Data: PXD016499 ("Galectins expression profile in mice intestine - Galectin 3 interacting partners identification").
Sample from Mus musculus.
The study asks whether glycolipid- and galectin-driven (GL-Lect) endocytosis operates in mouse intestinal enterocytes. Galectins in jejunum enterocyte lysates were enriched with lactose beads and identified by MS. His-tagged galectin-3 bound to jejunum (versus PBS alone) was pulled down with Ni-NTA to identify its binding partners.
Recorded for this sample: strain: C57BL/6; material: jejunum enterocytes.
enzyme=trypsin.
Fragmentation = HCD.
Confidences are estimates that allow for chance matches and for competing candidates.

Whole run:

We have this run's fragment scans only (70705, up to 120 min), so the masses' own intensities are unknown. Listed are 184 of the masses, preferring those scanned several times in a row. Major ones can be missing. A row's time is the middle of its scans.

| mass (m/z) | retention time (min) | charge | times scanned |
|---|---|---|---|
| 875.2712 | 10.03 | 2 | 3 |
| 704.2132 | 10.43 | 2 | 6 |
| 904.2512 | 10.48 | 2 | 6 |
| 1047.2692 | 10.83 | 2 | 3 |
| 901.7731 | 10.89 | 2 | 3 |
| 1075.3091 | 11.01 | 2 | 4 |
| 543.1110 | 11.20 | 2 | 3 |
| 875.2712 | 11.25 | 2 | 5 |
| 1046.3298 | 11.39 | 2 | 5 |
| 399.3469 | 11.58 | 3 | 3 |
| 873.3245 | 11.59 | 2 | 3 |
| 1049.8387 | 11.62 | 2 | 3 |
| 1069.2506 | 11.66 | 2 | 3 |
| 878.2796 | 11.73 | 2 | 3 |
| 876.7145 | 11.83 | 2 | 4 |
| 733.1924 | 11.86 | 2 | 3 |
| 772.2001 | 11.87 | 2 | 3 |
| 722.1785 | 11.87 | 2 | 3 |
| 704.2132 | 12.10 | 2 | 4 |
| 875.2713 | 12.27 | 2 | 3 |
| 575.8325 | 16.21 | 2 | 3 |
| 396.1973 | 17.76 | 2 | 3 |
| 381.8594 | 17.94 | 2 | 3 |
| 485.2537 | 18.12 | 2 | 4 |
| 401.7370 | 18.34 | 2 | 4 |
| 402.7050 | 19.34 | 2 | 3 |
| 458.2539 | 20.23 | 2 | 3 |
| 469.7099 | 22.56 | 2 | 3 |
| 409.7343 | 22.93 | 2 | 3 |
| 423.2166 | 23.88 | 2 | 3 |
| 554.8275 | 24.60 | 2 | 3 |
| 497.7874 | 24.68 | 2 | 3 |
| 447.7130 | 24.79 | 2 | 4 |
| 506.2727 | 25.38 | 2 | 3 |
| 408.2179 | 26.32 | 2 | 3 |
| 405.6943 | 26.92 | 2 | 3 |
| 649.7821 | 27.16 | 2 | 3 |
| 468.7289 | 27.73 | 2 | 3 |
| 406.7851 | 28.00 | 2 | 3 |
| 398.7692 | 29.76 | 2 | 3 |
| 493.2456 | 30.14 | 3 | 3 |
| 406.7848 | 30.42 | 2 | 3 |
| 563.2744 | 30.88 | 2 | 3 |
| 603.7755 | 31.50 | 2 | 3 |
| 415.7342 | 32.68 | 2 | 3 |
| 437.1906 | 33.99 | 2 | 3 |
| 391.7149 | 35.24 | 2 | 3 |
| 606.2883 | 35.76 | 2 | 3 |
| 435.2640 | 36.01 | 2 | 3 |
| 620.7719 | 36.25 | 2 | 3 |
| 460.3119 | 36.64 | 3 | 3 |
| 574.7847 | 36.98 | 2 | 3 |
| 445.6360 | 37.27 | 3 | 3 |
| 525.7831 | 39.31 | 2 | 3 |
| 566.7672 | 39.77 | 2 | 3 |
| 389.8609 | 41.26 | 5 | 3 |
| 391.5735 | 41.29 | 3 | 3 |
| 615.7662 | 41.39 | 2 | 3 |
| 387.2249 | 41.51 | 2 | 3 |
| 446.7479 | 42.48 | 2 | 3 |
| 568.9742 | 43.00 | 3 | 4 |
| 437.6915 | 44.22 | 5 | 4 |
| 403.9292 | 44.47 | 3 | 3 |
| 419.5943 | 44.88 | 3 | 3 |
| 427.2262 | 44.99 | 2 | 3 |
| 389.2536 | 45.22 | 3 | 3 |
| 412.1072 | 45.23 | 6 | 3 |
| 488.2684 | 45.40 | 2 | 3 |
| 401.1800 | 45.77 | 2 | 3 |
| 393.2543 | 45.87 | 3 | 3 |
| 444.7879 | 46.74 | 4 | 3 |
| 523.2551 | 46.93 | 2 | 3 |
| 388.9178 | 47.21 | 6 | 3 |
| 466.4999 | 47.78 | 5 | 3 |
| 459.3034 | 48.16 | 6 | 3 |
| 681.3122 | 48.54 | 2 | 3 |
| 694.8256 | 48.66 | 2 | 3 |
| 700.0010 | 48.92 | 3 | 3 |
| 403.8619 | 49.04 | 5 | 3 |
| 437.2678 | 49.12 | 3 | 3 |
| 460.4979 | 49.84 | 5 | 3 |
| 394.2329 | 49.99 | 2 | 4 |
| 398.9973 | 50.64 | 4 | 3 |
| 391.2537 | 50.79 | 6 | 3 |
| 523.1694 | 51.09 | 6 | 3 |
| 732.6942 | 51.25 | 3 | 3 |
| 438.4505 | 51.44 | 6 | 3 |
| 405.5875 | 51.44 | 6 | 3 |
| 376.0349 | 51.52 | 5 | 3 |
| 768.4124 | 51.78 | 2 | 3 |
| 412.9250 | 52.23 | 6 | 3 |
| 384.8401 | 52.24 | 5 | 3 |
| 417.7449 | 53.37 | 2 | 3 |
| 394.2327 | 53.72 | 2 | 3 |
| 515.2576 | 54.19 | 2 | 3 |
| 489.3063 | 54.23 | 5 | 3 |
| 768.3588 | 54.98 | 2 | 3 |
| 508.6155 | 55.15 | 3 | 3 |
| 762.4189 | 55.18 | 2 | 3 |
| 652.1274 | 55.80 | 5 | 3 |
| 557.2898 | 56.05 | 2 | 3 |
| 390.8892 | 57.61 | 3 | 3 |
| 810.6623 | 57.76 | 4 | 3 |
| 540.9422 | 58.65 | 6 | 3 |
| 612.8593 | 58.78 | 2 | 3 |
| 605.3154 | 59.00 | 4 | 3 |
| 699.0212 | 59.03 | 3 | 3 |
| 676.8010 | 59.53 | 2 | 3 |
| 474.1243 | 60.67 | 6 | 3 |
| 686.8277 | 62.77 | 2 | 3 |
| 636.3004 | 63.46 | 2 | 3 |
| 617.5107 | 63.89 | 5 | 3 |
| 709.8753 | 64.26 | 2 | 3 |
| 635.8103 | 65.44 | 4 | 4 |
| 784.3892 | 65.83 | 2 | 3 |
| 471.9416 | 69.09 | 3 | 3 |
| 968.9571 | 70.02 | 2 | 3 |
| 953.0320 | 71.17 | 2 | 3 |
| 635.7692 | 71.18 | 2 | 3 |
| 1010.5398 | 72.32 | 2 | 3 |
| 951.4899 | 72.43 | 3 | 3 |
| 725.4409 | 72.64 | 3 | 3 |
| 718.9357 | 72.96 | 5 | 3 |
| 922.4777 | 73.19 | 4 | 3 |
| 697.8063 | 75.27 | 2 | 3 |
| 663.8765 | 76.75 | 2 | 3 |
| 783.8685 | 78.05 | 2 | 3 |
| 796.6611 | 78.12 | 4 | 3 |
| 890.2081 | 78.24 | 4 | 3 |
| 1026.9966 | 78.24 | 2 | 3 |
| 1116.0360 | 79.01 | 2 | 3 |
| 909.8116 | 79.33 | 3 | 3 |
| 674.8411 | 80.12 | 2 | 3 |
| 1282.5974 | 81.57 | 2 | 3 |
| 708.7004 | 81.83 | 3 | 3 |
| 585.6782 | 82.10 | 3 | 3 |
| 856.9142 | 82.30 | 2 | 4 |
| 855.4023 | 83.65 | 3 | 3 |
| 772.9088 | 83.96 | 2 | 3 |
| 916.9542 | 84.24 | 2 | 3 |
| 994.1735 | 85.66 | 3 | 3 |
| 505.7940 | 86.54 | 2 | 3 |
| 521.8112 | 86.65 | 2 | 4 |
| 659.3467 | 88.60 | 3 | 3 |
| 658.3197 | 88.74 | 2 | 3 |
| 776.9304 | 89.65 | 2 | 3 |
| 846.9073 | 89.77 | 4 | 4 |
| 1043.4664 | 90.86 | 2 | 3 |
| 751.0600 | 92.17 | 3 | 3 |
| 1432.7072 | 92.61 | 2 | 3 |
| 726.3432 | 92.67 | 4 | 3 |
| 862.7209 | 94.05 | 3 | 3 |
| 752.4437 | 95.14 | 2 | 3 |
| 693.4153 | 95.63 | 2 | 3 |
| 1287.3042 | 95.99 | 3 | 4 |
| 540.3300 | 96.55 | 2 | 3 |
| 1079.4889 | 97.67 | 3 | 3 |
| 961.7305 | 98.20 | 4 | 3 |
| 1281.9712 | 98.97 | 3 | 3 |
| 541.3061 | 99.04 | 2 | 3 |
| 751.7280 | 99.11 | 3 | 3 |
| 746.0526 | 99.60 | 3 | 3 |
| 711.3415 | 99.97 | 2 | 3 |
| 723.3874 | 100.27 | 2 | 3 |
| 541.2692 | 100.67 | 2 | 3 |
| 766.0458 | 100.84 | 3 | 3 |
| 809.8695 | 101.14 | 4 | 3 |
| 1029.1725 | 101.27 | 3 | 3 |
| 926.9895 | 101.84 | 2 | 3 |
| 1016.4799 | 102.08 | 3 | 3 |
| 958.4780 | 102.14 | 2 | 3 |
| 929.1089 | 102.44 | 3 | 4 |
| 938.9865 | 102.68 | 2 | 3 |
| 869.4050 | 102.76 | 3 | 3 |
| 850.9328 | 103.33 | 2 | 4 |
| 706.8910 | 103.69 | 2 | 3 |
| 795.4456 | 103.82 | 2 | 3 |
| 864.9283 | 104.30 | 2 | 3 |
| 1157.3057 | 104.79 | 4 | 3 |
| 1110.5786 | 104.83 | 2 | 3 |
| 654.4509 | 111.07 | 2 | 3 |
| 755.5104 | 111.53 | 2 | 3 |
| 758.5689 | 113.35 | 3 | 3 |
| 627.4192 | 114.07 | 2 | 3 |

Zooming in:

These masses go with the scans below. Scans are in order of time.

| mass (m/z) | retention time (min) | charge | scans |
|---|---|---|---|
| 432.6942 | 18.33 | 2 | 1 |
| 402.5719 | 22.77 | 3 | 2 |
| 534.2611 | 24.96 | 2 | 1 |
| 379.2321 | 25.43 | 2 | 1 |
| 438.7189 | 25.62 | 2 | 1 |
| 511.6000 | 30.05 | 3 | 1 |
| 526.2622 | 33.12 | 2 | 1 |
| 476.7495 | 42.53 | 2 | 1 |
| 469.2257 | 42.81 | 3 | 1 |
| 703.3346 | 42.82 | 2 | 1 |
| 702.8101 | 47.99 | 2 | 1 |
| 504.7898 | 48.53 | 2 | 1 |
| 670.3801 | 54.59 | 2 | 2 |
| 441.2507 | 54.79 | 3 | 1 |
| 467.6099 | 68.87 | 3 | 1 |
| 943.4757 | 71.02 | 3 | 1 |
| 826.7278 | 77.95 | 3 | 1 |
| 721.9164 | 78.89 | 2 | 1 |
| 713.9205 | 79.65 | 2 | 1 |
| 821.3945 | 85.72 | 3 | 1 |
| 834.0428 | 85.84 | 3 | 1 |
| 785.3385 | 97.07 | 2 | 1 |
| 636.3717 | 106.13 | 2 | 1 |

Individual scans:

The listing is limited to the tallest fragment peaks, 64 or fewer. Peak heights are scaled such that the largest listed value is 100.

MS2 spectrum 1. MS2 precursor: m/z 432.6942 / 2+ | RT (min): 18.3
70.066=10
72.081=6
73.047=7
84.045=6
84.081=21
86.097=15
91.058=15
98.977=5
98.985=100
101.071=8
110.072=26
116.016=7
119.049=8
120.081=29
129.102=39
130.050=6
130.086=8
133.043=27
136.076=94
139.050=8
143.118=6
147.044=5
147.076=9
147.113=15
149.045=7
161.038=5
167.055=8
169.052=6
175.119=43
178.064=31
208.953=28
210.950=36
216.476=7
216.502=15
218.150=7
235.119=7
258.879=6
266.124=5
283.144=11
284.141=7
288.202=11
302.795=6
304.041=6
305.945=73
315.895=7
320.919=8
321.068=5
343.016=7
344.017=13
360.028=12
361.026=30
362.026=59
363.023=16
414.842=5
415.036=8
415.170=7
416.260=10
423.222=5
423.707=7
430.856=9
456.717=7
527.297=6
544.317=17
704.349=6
Annotation:
ion	m/z
Q-NH3 immonium	84.045
L/I immonium	86.097
Q immonium	101.071
a_1	133.043
y_1	175.119
y_2	288.202
b_2	321.068
y_5-NH3	527.297
y_5	544.317
y_6	704.349
Suggested sequence: C(+57.02)C(+57.02)AQGLR
ID confidence: 90%

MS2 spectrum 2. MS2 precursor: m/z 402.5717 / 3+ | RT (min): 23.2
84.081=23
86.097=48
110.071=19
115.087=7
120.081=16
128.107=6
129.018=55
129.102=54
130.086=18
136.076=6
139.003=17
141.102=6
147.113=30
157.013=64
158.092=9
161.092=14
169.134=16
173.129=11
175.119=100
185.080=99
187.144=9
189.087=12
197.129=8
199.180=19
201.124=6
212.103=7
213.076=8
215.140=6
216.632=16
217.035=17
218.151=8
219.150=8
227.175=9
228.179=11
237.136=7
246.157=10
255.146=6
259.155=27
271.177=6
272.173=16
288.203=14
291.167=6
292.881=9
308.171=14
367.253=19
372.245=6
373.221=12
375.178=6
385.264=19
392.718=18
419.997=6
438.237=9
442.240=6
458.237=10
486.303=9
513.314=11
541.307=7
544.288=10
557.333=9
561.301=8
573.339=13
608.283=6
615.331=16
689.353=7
Annotation: nothing assigned
Suggested sequence: none found

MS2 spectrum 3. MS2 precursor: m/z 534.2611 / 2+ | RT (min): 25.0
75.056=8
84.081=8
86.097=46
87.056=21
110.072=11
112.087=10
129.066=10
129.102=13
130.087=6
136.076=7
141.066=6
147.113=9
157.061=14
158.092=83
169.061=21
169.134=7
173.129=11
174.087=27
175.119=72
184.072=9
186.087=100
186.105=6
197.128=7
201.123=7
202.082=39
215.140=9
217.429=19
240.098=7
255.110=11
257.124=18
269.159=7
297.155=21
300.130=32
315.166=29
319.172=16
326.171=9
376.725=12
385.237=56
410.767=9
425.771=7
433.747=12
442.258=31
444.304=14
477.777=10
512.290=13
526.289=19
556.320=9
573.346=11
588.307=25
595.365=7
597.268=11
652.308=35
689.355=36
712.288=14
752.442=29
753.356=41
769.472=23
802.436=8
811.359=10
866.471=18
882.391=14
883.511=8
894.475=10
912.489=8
Annotation:
ion	m/z
L/I immonium	86.097
a_1	87.056
R-NH3 immonium	112.087
y_1-NH3	158.092
a_2	174.087
y_1	175.119
b_2-H2O	184.072
b_2	202.082
b_3-H2O	297.155
b_3	315.166
y_6-CH4SO	588.307
y_6	652.308
y_7-CH4SO	689.355
y_7	753.356
Suggested sequence: NSLTGSSVM(+15.99)R
ID confidence: 90%
Probably mixed in: GQAVDYDGSR, charge 2, m/z 534.24; its peaks: b_2 186.087, b_3 257.124, y_3 319.172, y_6 712.288, y_7 811.359, y_8 882.391

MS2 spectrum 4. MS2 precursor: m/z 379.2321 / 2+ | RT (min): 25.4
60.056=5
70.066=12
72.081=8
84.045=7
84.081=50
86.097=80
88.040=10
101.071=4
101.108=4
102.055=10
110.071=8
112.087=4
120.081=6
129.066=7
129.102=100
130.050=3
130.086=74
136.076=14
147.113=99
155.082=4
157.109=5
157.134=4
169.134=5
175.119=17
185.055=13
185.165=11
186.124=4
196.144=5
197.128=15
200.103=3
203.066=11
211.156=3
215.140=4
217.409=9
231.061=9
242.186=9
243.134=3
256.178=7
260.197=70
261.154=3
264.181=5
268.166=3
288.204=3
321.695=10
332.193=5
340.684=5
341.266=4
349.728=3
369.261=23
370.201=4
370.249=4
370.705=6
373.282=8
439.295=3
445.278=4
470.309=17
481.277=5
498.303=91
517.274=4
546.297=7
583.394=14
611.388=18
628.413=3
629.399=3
Annotation:
ion	m/z
Q-NH3 immonium	84.045
K-NH3 immonium	84.081
L/I immonium	86.097
a_1	101.071
K immonium	101.108
y_1-H2O	129.102
y_1-NH3	130.086
y_1	147.113
y_2-H2O	186.124
b_2	200.103
y_3	261.154
y_4	332.193
y_5	445.278
y_7	629.399
Suggested sequence: QALLAGGK
ID confidence: 90%

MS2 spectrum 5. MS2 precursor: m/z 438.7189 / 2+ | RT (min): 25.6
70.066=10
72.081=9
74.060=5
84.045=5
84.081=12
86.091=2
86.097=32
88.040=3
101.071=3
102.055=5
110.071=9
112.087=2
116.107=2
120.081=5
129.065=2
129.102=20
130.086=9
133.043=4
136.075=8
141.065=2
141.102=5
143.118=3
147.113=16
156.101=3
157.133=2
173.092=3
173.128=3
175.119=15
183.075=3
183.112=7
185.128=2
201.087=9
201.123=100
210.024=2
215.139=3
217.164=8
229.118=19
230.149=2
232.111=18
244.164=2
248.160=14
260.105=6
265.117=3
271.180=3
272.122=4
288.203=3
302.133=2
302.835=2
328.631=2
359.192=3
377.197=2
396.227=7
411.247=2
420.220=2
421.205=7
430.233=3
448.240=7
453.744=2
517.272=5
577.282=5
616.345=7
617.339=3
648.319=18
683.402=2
Annotation:
ion	m/z
T immonium	74.060
E-H2O immonium	84.045
K-NH3 immonium	84.081
L/I immonium	86.097
a_1	88.040
E immonium	102.055
y_1-H2O	129.102
y_1-NH3	130.086
y_1	147.113
int LA-CO	157.133
int AE-CO	173.092
int AE-H2O	183.075
int LA	185.128
int AE	201.087
a_2	201.123
b_2	229.118
y_2-H2O	230.149
y_2	248.160
int AEA	272.122
int AET	302.133
y_3-H2O	359.192
y_4-H2O	430.233
y_4	448.240
y_5	577.282
y_6	648.319
Suggested sequence: DLAEAETK
ID confidence: 99%

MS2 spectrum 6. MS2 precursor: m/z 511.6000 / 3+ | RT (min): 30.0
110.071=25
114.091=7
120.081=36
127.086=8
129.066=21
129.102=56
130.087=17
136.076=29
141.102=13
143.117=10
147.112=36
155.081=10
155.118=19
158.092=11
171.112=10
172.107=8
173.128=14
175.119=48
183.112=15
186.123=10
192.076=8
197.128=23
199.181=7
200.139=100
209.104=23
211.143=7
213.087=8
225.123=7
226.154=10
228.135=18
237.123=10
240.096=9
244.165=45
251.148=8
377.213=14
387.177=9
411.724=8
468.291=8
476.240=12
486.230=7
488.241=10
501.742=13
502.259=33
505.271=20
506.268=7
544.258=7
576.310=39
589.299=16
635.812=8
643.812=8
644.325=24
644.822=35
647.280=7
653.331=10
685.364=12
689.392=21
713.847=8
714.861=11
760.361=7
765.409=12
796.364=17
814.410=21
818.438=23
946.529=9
Annotation:
ion	m/z
y_1-NH3	158.092
y_1	175.119
a_2	200.139
b_2	228.135
y_3	377.213
y_4-NH3	488.241
y_4	505.271
y_5	576.310
y_10^2	589.299
y_11-H2O^2	644.325
y_11-NH3^2	644.822
y_11^2	653.331
y_6	689.392
y_7	818.438
y_8	946.529
Suggested sequence: NIQAC(+57.02)KELAQTTR
ID confidence: 99%

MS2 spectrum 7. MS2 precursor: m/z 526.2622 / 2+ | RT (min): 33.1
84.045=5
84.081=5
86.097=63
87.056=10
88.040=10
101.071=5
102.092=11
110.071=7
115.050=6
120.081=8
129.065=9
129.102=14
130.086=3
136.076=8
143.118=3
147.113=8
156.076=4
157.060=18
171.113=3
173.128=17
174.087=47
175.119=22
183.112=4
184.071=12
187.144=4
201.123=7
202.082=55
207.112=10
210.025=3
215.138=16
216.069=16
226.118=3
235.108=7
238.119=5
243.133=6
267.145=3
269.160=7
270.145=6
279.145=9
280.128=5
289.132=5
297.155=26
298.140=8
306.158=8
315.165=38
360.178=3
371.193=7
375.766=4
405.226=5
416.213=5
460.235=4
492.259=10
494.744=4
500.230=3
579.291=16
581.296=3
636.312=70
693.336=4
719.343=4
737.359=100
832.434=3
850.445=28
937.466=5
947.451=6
Compared with scan 3, this peptide measures about 16.00 Da lighter. Shared peaks include that scan's b_2, b_3 and y_1. Shifted by that mass: that scan's y_6 to 636.312, y_7 to 737.359.
Annotation:
ion	m/z
L/I immonium	86.097
a_1	87.056
int SL-CO	173.128
a_2	174.087
y_1	175.119
int SL-H2O	183.112
b_2-H2O	184.071
int LT-CO	187.144
int SL	201.123
b_2	202.082
int LT	215.138
y_2-NH3	289.132
b_3-H2O	297.155
b_3-NH3	298.140
y_2	306.158
b_3	315.165
y_7-H2O^2	360.178
y_3	405.226
b_4	416.213
y_9-H2O^2	460.235
y_4	492.259
y_5	579.291
y_6	636.312
y_7-H2O	719.343
y_7	737.359
y_8-H2O	832.434
y_8	850.445
Suggested sequence: NSLTGSSVMR
ID confidence: 99%

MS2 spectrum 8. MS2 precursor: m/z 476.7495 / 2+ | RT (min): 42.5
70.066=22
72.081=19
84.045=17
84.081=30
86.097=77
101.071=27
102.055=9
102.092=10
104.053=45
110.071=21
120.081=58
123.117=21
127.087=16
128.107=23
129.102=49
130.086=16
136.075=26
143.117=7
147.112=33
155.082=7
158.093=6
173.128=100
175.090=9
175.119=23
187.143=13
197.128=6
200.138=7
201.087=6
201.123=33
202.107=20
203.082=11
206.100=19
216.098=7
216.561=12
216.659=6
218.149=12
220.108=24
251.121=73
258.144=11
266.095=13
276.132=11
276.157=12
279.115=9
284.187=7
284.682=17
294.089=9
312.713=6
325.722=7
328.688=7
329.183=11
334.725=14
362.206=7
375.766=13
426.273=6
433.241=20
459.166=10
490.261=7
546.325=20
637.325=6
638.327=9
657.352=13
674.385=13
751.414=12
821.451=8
Annotation:
ion	m/z
Q-NH3 immonium	84.045
K-NH3 immonium	84.081
L/I immonium	86.097
Q immonium	101.071
M immonium	104.053
F immonium	120.081
y_1-H2O	129.102
y_1-NH3	130.086
y_1	147.112
y_2-H2O	200.138
y_2-NH3	201.123
y_2	218.149
a_2	251.121
b_2	279.115
y_6-H2O^2	328.688
y_3-NH3	329.183
y_4	433.241
y_5	546.325
y_6-NH3	657.352
y_6	674.385
y_7	821.451
Suggested sequence: MFQLSQAK
ID confidence: 99%

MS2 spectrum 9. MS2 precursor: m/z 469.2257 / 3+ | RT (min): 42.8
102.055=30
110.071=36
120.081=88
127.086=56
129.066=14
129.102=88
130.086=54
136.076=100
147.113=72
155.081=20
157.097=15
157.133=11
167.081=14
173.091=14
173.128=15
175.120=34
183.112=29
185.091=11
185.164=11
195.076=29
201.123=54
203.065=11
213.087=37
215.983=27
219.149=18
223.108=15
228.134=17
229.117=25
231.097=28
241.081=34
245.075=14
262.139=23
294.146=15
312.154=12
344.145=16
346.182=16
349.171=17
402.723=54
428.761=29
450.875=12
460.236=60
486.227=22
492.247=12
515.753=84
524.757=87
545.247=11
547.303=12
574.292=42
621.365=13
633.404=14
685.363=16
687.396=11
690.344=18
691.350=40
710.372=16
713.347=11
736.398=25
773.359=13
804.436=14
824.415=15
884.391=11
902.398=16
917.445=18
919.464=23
Annotation:
ion	m/z
a_1	102.055
y_1-H2O	129.102
y_1-NH3	130.086
y_1	147.113
a_2	231.097
b_2-H2O	241.081
y_2	262.139
int VED	344.145
y_5^2	346.182
y_6^2	402.723
y_7^2	460.236
y_8-H2O^2	515.753
y_8^2	524.757
int DLC(+57.02)R	545.247
y_9^2	574.292
y_5	691.350
y_6	804.436
y_7	919.464
Suggested sequence: EEVEDLC(+57.02)RLDK
ID confidence: 99%

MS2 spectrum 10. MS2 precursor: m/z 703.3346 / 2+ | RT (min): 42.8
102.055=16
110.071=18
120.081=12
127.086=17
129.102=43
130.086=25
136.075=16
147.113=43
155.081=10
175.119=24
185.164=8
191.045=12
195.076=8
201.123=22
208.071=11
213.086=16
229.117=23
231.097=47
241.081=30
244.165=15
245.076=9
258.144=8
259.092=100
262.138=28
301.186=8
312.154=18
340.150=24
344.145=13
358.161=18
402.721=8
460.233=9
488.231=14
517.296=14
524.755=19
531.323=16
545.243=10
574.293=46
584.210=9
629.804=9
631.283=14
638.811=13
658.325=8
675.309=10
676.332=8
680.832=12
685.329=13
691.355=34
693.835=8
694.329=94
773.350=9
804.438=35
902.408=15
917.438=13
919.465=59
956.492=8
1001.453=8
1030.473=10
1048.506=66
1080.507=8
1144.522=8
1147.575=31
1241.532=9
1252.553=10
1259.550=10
The same neutral mass as scan 9, in a different charge state and at about the same time. Recurring here: scan 9's y_2, y_5, y_6, y_6^2, y_7, y_7^2, y_8^2 and y_9^2.
Annotation:
ion	m/z
a_1	102.055
y_1-H2O	129.102
y_1-NH3	130.086
y_1	147.113
int EV-CO	201.123
int EV	229.117
a_2	231.097
b_2-H2O	241.081
int ED	245.076
b_2	259.092
y_2	262.138
b_3-H2O	340.150
int VED	344.145
b_3	358.161
y_6^2	402.721
y_7^2	460.233
y_8^2	524.755
y_4	531.323
y_9^2	574.293
b_5-H2O	584.210
y_10-H2O^2	629.804
y_10^2	638.811
y_5	691.355
precursor-H2O^2	694.329
y_6	804.438
y_7	919.465
y_8	1048.506
b_9	1144.522
y_9	1147.575
b_10-H2O	1241.532
b_10	1259.550
Suggested sequence: EEVEDLC(+57.02)RLDK
ID confidence: 99%

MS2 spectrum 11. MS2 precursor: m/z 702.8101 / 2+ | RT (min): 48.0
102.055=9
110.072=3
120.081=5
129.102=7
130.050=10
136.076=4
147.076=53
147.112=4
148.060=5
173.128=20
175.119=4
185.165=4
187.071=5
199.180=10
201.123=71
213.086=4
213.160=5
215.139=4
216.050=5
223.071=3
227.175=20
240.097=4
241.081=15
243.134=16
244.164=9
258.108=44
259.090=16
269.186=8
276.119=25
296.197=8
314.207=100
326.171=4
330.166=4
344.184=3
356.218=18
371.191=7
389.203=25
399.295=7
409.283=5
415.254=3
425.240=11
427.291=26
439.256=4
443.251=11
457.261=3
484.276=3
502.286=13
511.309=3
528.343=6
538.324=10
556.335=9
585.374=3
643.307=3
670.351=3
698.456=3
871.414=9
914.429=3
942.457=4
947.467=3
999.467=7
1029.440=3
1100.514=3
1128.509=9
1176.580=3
Annotation:
ion	m/z
a_1	102.055
y_1-H2O	130.050
y_1	148.060
b_2-H2O	241.081
b_2	259.090
b_5	643.307
b_7	871.414
b_8	942.457
b_9	999.467
a_10	1100.514
b_10	1128.509
Suggested sequence: EERIDLDAGEEE
ID confidence: 80%

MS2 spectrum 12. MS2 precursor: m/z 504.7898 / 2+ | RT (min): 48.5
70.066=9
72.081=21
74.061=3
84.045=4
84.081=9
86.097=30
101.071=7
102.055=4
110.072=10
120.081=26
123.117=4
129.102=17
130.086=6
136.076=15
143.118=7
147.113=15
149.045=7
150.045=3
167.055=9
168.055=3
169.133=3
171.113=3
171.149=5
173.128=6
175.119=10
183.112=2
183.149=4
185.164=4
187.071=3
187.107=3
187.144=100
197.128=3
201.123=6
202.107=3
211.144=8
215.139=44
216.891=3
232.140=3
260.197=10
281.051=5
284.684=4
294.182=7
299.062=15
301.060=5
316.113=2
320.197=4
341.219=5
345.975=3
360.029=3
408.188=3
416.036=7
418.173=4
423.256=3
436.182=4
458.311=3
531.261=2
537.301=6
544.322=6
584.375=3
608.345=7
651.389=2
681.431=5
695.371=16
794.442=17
Annotation:
ion	m/z
V immonium	72.081
a_1	74.061
K-NH3 immonium	84.081
L/I immonium	86.097
y_1-H2O	129.102
y_1-NH3	130.086
Y immonium	136.076
y_1	147.113
int VS	187.107
a_2	187.144
b_2-H2O	197.128
b_2	215.139
y_2	260.197
y_3	423.256
y_5	537.301
y_6	608.345
y_7	695.371
y_8	794.442
Suggested sequence: TLVSAGGYLK
ID confidence: 99%

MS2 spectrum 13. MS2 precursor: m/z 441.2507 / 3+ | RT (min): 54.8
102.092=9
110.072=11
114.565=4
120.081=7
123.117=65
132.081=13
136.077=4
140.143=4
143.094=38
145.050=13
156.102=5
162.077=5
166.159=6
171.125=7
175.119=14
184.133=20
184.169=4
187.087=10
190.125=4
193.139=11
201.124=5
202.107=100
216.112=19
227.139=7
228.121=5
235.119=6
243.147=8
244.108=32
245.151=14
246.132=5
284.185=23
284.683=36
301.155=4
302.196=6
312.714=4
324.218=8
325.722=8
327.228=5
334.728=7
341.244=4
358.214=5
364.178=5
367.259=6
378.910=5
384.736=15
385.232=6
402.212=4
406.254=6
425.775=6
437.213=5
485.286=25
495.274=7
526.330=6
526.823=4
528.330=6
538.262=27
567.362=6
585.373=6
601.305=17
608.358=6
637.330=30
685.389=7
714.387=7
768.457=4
Annotation:
ion	m/z
H immonium	110.072
F immonium	120.081
y_1	175.119
b_2	235.119
y_6^2	301.155
b_3-H2O	364.178
b_4	495.274
y_6	601.305
b_5	608.358
y_7	714.387
Suggested sequence: HPFLLLGT(-18.01)TANR
ID confidence: 20%
Not ruled out: HPFLLLGTT(-18.01)ANR, 20%

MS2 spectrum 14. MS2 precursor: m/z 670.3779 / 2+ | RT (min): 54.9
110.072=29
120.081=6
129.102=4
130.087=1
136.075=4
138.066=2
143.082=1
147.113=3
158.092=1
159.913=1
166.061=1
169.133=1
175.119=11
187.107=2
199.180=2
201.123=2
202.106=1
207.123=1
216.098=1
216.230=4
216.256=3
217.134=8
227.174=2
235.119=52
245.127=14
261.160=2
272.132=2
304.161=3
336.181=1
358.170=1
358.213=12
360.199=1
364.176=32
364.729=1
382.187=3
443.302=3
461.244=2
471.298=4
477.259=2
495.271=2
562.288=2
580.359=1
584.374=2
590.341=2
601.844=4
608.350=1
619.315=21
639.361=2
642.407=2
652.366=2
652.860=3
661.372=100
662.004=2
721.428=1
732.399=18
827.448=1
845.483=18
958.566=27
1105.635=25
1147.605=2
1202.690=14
Annotation:
ion	m/z
H immonium	110.072
F immonium	120.081
y_1-NH3	158.092
y_1	175.119
int LL-CO	199.180
a_2	207.123
int PF-CO	217.134
int LL	227.174
b_2	235.119
int PF	245.127
int FL	261.160
y_2-NH3	272.132
int PFL	358.213
y_3	360.199
b_3-H2O	364.176
b_3	382.187
y_4	461.244
int PFLL	471.298
b_4-H2O	477.259
b_4	495.271
y_5	562.288
a_5	580.359
b_5-H2O	590.341
y_11^2	601.844
b_5	608.350
y_6	619.315
precursor-H2O^2	661.372
y_7	732.399
y_8	845.483
y_9	958.566
y_10	1105.635
y_11	1202.690
Suggested sequence: HPFLLLGTTANR
ID confidence: 99%

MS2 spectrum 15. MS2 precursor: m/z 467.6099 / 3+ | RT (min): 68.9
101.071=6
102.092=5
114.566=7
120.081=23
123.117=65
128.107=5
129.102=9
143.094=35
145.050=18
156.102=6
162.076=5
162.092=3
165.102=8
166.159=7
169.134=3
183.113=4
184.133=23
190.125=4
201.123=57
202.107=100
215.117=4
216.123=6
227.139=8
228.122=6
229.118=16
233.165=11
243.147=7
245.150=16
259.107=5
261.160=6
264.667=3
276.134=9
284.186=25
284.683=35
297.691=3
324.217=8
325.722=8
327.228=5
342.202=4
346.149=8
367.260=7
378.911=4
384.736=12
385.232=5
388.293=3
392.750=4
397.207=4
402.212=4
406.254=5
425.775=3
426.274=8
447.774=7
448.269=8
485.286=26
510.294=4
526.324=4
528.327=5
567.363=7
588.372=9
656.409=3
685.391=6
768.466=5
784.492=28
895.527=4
Annotation:
ion	m/z
Q immonium	101.071
F immonium	120.081
y_1-H2O	129.102
a_2	201.123
b_2	229.118
b_3	342.202
y_3	388.293
y_7^2	392.750
int PVAE	397.207
y_8-H2O^2	447.774
y_8-NH3^2	448.269
int PVAEL	510.294
y_5	588.372
y_7	784.492
y_8-NH3	895.527
Suggested sequence: DLLFQPVAELKK
ID confidence: 90%

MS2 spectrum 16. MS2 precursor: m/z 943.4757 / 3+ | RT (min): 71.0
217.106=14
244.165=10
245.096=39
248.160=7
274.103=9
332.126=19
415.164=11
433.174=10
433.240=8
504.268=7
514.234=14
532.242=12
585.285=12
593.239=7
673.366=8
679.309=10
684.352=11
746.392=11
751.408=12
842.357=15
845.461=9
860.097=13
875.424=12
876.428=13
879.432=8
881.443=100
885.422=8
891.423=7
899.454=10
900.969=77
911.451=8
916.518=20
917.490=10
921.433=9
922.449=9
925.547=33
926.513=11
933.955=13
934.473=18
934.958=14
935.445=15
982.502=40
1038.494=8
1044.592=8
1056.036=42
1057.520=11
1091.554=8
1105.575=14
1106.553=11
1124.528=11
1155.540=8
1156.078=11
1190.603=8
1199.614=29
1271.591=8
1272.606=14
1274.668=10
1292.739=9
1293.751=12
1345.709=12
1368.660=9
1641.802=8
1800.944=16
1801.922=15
Annotation:
ion	m/z
y_2	248.160
int PM(+15.99)S	332.126
int PM(+15.99)ST	433.174
y_4	433.240
y_5	504.268
int PM(+15.99)STV	532.242
y_13^2	673.366
int PM(+15.99)STVF	679.309
y_7	746.392
y_15^2	751.408
y_8	845.461
y_18^2	900.969
y_9	916.518
y_19^2	982.502
y_10	1044.592
y_20^2	1056.036
y_21^2	1105.575
y_22^2	1156.078
y_23-H2O^2	1190.603
y_23^2	1199.614
y_13	1345.709
y_18	1800.944
Suggested sequence: SVPM(+15.99)STVFYPSDGVATEKAVELAANTK
ID confidence: 99%

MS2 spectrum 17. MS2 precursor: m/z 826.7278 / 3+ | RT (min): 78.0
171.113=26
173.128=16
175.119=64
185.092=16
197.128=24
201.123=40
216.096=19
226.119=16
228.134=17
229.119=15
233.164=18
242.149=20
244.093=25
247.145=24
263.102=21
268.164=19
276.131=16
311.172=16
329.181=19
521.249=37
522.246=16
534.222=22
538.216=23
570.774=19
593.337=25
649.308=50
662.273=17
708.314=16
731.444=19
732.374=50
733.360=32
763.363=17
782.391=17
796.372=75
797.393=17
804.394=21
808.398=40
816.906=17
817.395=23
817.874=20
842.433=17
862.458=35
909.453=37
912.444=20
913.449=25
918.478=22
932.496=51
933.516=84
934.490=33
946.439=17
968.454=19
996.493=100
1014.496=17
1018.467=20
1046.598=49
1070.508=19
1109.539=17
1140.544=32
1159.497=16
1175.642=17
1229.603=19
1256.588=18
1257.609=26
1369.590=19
Annotation:
ion	m/z
b_2	171.113
y_1	175.119
b_4-H2O	311.172
b_4	329.181
y_4	521.249
int PYTGD	534.222
y_5	649.308
int PYTGDQ	662.273
b_7	708.314
y_6-CH4SO	732.374
y_6	796.372
y_7	909.453
y_8-CH4SO	932.496
y_8	996.493
b_13	1369.590
Suggested sequence: AVTGYTDPYTGDQISLFQAM(+15.99)QR
ID confidence: 98%

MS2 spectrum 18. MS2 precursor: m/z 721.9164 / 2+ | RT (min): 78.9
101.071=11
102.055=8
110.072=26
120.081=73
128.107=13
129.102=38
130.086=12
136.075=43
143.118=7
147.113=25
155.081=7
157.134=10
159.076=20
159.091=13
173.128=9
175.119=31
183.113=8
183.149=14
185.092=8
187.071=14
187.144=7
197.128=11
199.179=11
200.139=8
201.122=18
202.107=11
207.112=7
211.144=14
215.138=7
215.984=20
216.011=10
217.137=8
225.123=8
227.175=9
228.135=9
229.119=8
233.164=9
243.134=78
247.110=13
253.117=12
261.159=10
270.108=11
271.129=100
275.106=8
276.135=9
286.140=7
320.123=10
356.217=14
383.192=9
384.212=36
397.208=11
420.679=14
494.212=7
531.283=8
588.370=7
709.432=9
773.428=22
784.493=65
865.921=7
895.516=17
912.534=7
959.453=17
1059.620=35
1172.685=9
Against scan 15, the neutral mass is about 42.01 Da heavier. Recurring here: that scan's y_5 and y_7. Shifted by that mass: that scan's b_2 to 271.129, b_3 to 384.212.
Annotation:
ion	m/z
Q immonium	101.071
E immonium	102.055
F immonium	120.081
y_1-H2O	129.102
y_1-NH3	130.086
y_1	147.113
int PV	197.128
int LL-CO	199.179
int LL	227.175
int LF-CO	233.164
a_2	243.134
b_2-H2O	253.117
int LF	261.159
b_2	271.129
int FQ	276.135
a_3	356.217
b_3	384.212
int PVAE	397.208
b_4	531.283
y_5	588.370
y_7	784.493
y_8-NH3	895.516
y_9	1059.620
Suggested sequence: (+42.01)-DLLFQPVAELKK
ID confidence: 65%

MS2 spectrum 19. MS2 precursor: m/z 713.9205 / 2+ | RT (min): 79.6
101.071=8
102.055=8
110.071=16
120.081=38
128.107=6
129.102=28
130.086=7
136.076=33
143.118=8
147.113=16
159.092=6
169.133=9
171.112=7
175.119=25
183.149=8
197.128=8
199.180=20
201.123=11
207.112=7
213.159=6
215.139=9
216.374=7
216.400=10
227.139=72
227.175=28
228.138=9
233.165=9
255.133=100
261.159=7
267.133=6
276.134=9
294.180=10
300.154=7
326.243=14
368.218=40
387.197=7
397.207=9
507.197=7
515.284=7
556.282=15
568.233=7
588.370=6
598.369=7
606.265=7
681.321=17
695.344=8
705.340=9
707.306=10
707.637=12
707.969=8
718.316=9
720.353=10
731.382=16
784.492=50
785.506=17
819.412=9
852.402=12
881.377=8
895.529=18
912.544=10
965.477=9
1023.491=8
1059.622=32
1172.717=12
Against scan 15, the neutral mass is about 26.02 Da heavier. The peaks in common include that scan's y_5 and y_7. Shifted by that mass: that scan's b_2 to 255.133, b_3 to 368.218.
Annotation:
ion	m/z
Q immonium	101.071
E immonium	102.055
F immonium	120.081
y_1-H2O	129.102
y_1-NH3	130.086
int VA-CO	143.118
y_1	147.113
int PV-CO	169.133
int VA	171.112
int PV	197.128
int LL-CO	199.180
a_2	227.139
int LL	227.175
int LF-CO	233.165
b_2	255.133
int LF	261.159
int FQ	276.134
int VAE	300.154
b_3	368.218
int PVAE	397.207
b_4	515.284
y_5	588.370
y_7	784.492
y_8-NH3	895.529
y_8	912.544
y_9	1059.622
y_10	1172.717
Suggested sequence: (+26.02)-DLLFQPVAELKK
ID confidence: 80%

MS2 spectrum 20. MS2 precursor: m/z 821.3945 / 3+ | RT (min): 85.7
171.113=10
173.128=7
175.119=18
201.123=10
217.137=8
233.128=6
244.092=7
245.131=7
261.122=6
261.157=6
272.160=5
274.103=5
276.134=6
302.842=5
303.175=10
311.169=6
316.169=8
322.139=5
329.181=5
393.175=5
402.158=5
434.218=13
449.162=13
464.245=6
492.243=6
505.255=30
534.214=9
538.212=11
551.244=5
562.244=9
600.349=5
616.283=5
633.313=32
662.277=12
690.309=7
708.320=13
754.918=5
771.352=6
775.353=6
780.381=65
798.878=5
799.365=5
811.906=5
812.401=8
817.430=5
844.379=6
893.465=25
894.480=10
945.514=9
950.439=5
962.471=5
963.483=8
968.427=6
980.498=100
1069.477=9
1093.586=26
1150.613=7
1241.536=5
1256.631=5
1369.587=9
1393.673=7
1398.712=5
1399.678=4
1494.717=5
Compared with scan 17, this peptide measures about 16.00 Da lighter. Recurring here: that scan's b_2, b_4, b_7, b_13 and y_1. Shifted by that mass: that scan's y_4 to 505.255, y_5 to 633.313, y_6 to 780.381, y_7 to 893.465, y_8 to 980.498.
Annotation:
ion	m/z
b_2	171.113
int VT-CO	173.128
y_1	175.119
int VT	201.123
int PY-CO	233.128
int DQ	244.092
int PY	261.122
b_3	272.160
int TGD	274.103
int FQ	276.134
y_2	303.175
b_4-H2O	311.169
int TGY	322.139
b_4	329.181
int TGDQ	402.158
y_3	434.218
b_5	492.243
y_4	505.255
y_5-NH3	616.283
y_5	633.313
int PYTGDQ	662.277
b_7-H2O	690.309
b_7	708.320
y_6	780.381
y_7	893.465
b_9	968.427
y_8	980.498
b_10	1069.477
y_9	1093.586
b_12	1241.536
b_13	1369.587
y_12	1393.673
Suggested sequence: AVTGYTDPYTGDQISLFQAMQR
ID confidence: 99%

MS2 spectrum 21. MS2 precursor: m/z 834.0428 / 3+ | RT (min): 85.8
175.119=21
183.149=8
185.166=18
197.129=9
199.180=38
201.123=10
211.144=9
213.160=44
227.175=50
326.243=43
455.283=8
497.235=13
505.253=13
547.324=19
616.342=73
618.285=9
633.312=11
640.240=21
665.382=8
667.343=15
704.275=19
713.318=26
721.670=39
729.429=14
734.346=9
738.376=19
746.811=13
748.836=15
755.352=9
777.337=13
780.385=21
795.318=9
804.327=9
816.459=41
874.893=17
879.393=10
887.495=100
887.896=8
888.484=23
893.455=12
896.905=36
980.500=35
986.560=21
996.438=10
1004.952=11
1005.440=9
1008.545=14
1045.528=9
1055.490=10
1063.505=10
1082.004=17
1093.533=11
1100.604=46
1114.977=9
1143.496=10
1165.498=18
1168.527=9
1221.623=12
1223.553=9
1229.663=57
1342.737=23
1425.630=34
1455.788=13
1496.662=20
Compared with scan 20, the neutral mass is about 37.94 Da heavier. The peaks in common include that scan's y_1, y_4, y_5, y_6, y_7 and y_8.
Annotation:
ion	m/z
y_1	175.119
y_4	505.253
y_5	633.312
y_20^3	777.337
y_6	780.385
y_15-H2O^2	887.896
y_7	893.455
y_15^2	896.905
y_8	980.500
y_17-NH3^2	996.438
y_17^2	1004.952
y_19^2	1114.977
y_20^2	1165.498
y_10	1221.623
Suggested sequence: AVTGYTDPYTGDQISLFQAMQR, carrying a calcium ion in place of two protons (+37.947 Da) at an undetermined site
ID confidence: 90%

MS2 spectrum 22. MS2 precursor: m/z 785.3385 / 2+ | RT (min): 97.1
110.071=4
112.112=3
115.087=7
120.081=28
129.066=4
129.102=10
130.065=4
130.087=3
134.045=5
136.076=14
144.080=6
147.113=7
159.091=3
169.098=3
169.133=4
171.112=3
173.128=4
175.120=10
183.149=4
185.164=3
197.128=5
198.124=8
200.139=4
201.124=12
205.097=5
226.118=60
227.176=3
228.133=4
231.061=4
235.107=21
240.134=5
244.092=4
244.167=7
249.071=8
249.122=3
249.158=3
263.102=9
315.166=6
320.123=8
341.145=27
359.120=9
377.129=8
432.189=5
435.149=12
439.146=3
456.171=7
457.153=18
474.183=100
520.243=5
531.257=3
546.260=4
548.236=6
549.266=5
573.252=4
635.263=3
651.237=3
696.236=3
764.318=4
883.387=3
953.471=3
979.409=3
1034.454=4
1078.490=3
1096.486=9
Annotation:
ion	m/z
F immonium	120.081
y_1	134.045
int VP-CO	169.133
int LS-CO	173.128
int VP	197.128
int PQ-CO	198.124
int LS	201.124
int FG	205.097
int PQ	226.118
y_2-H2O	231.061
a_2	235.107
int QD	244.092
y_2	249.071
int FT	249.122
b_2	263.102
int TNV	315.166
b_3	320.123
int PQD	341.145
y_3-H2O	359.120
y_3	377.129
b_4	435.149
y_4-H2O	456.171
y_4-NH3	457.153
y_4	474.183
a_5	520.243
b_5	548.236
y_5	573.252
b_6	635.263
b_7-H2O	764.318
b_8	883.387
b_9-H2O	979.409
b_10-H2O	1078.490
b_10	1096.486
Suggested sequence: DFGDLSFTNVPQDD
ID confidence: 99%

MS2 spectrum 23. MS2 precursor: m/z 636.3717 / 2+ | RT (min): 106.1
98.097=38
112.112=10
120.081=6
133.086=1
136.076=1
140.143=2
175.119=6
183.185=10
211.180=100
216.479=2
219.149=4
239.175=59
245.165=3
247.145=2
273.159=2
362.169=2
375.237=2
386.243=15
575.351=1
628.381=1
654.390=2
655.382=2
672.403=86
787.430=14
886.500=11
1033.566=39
Annotation:
ion	m/z
a_1	112.112
F immonium	120.081
y_1	175.119
a_2	211.180
int VF-CO	219.149
b_2	239.175
int VF	247.145
int FVD	362.169
y_3	375.237
b_3	386.243
y_5	575.351
y_6-H2O	654.390
y_6-NH3	655.382
y_6	672.403
y_7	787.430
y_8	886.500
y_9	1033.566
Suggested sequence: (+26.02)-IVFVDPSLTVR
ID confidence: 85%

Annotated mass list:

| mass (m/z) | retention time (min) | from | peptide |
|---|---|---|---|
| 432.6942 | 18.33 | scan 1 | C(+57.02)C(+57.02)AQGLR |
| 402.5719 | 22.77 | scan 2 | unlabelled |
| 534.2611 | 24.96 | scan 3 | NSLTGSSVM(+15.99)R |
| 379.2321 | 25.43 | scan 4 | QALLAGGK |
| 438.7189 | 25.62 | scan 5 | DLAEAETK |
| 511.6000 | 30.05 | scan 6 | NIQAC(+57.02)KELAQTTR |
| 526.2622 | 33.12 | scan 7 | NSLTGSSVMR |
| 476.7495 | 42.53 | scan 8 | MFQLSQAK |
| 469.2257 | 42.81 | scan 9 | EEVEDLC(+57.02)RLDK |
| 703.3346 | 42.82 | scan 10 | EEVEDLC(+57.02)RLDK |
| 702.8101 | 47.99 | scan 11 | EERIDLDAGEEE (uncertain) |
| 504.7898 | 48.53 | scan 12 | TLVSAGGYLK |
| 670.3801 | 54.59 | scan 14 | HPFLLLGTTANR |
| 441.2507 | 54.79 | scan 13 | HPFLLLGT(-18.01)TANR (only a guess) |
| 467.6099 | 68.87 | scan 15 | DLLFQPVAELKK |
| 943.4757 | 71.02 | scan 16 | SVPM(+15.99)STVFYPSDGVATEKAVELAANTK |
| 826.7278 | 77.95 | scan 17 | AVTGYTDPYTGDQISLFQAM(+15.99)QR |
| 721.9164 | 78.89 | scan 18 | (+42.01)-DLLFQPVAELKK (uncertain) |
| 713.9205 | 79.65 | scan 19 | (+26.02)-DLLFQPVAELKK (uncertain) |
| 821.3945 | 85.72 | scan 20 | AVTGYTDPYTGDQISLFQAMQR |
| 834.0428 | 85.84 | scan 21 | AVTGYTDPYTGDQISLFQAMQR plus a calcium ion in place of two protons (+37.947 Da), site not determined |
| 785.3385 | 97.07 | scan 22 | DFGDLSFTNVPQDD |
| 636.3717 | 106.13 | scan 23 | (+26.02)-IVFVDPSLTVR |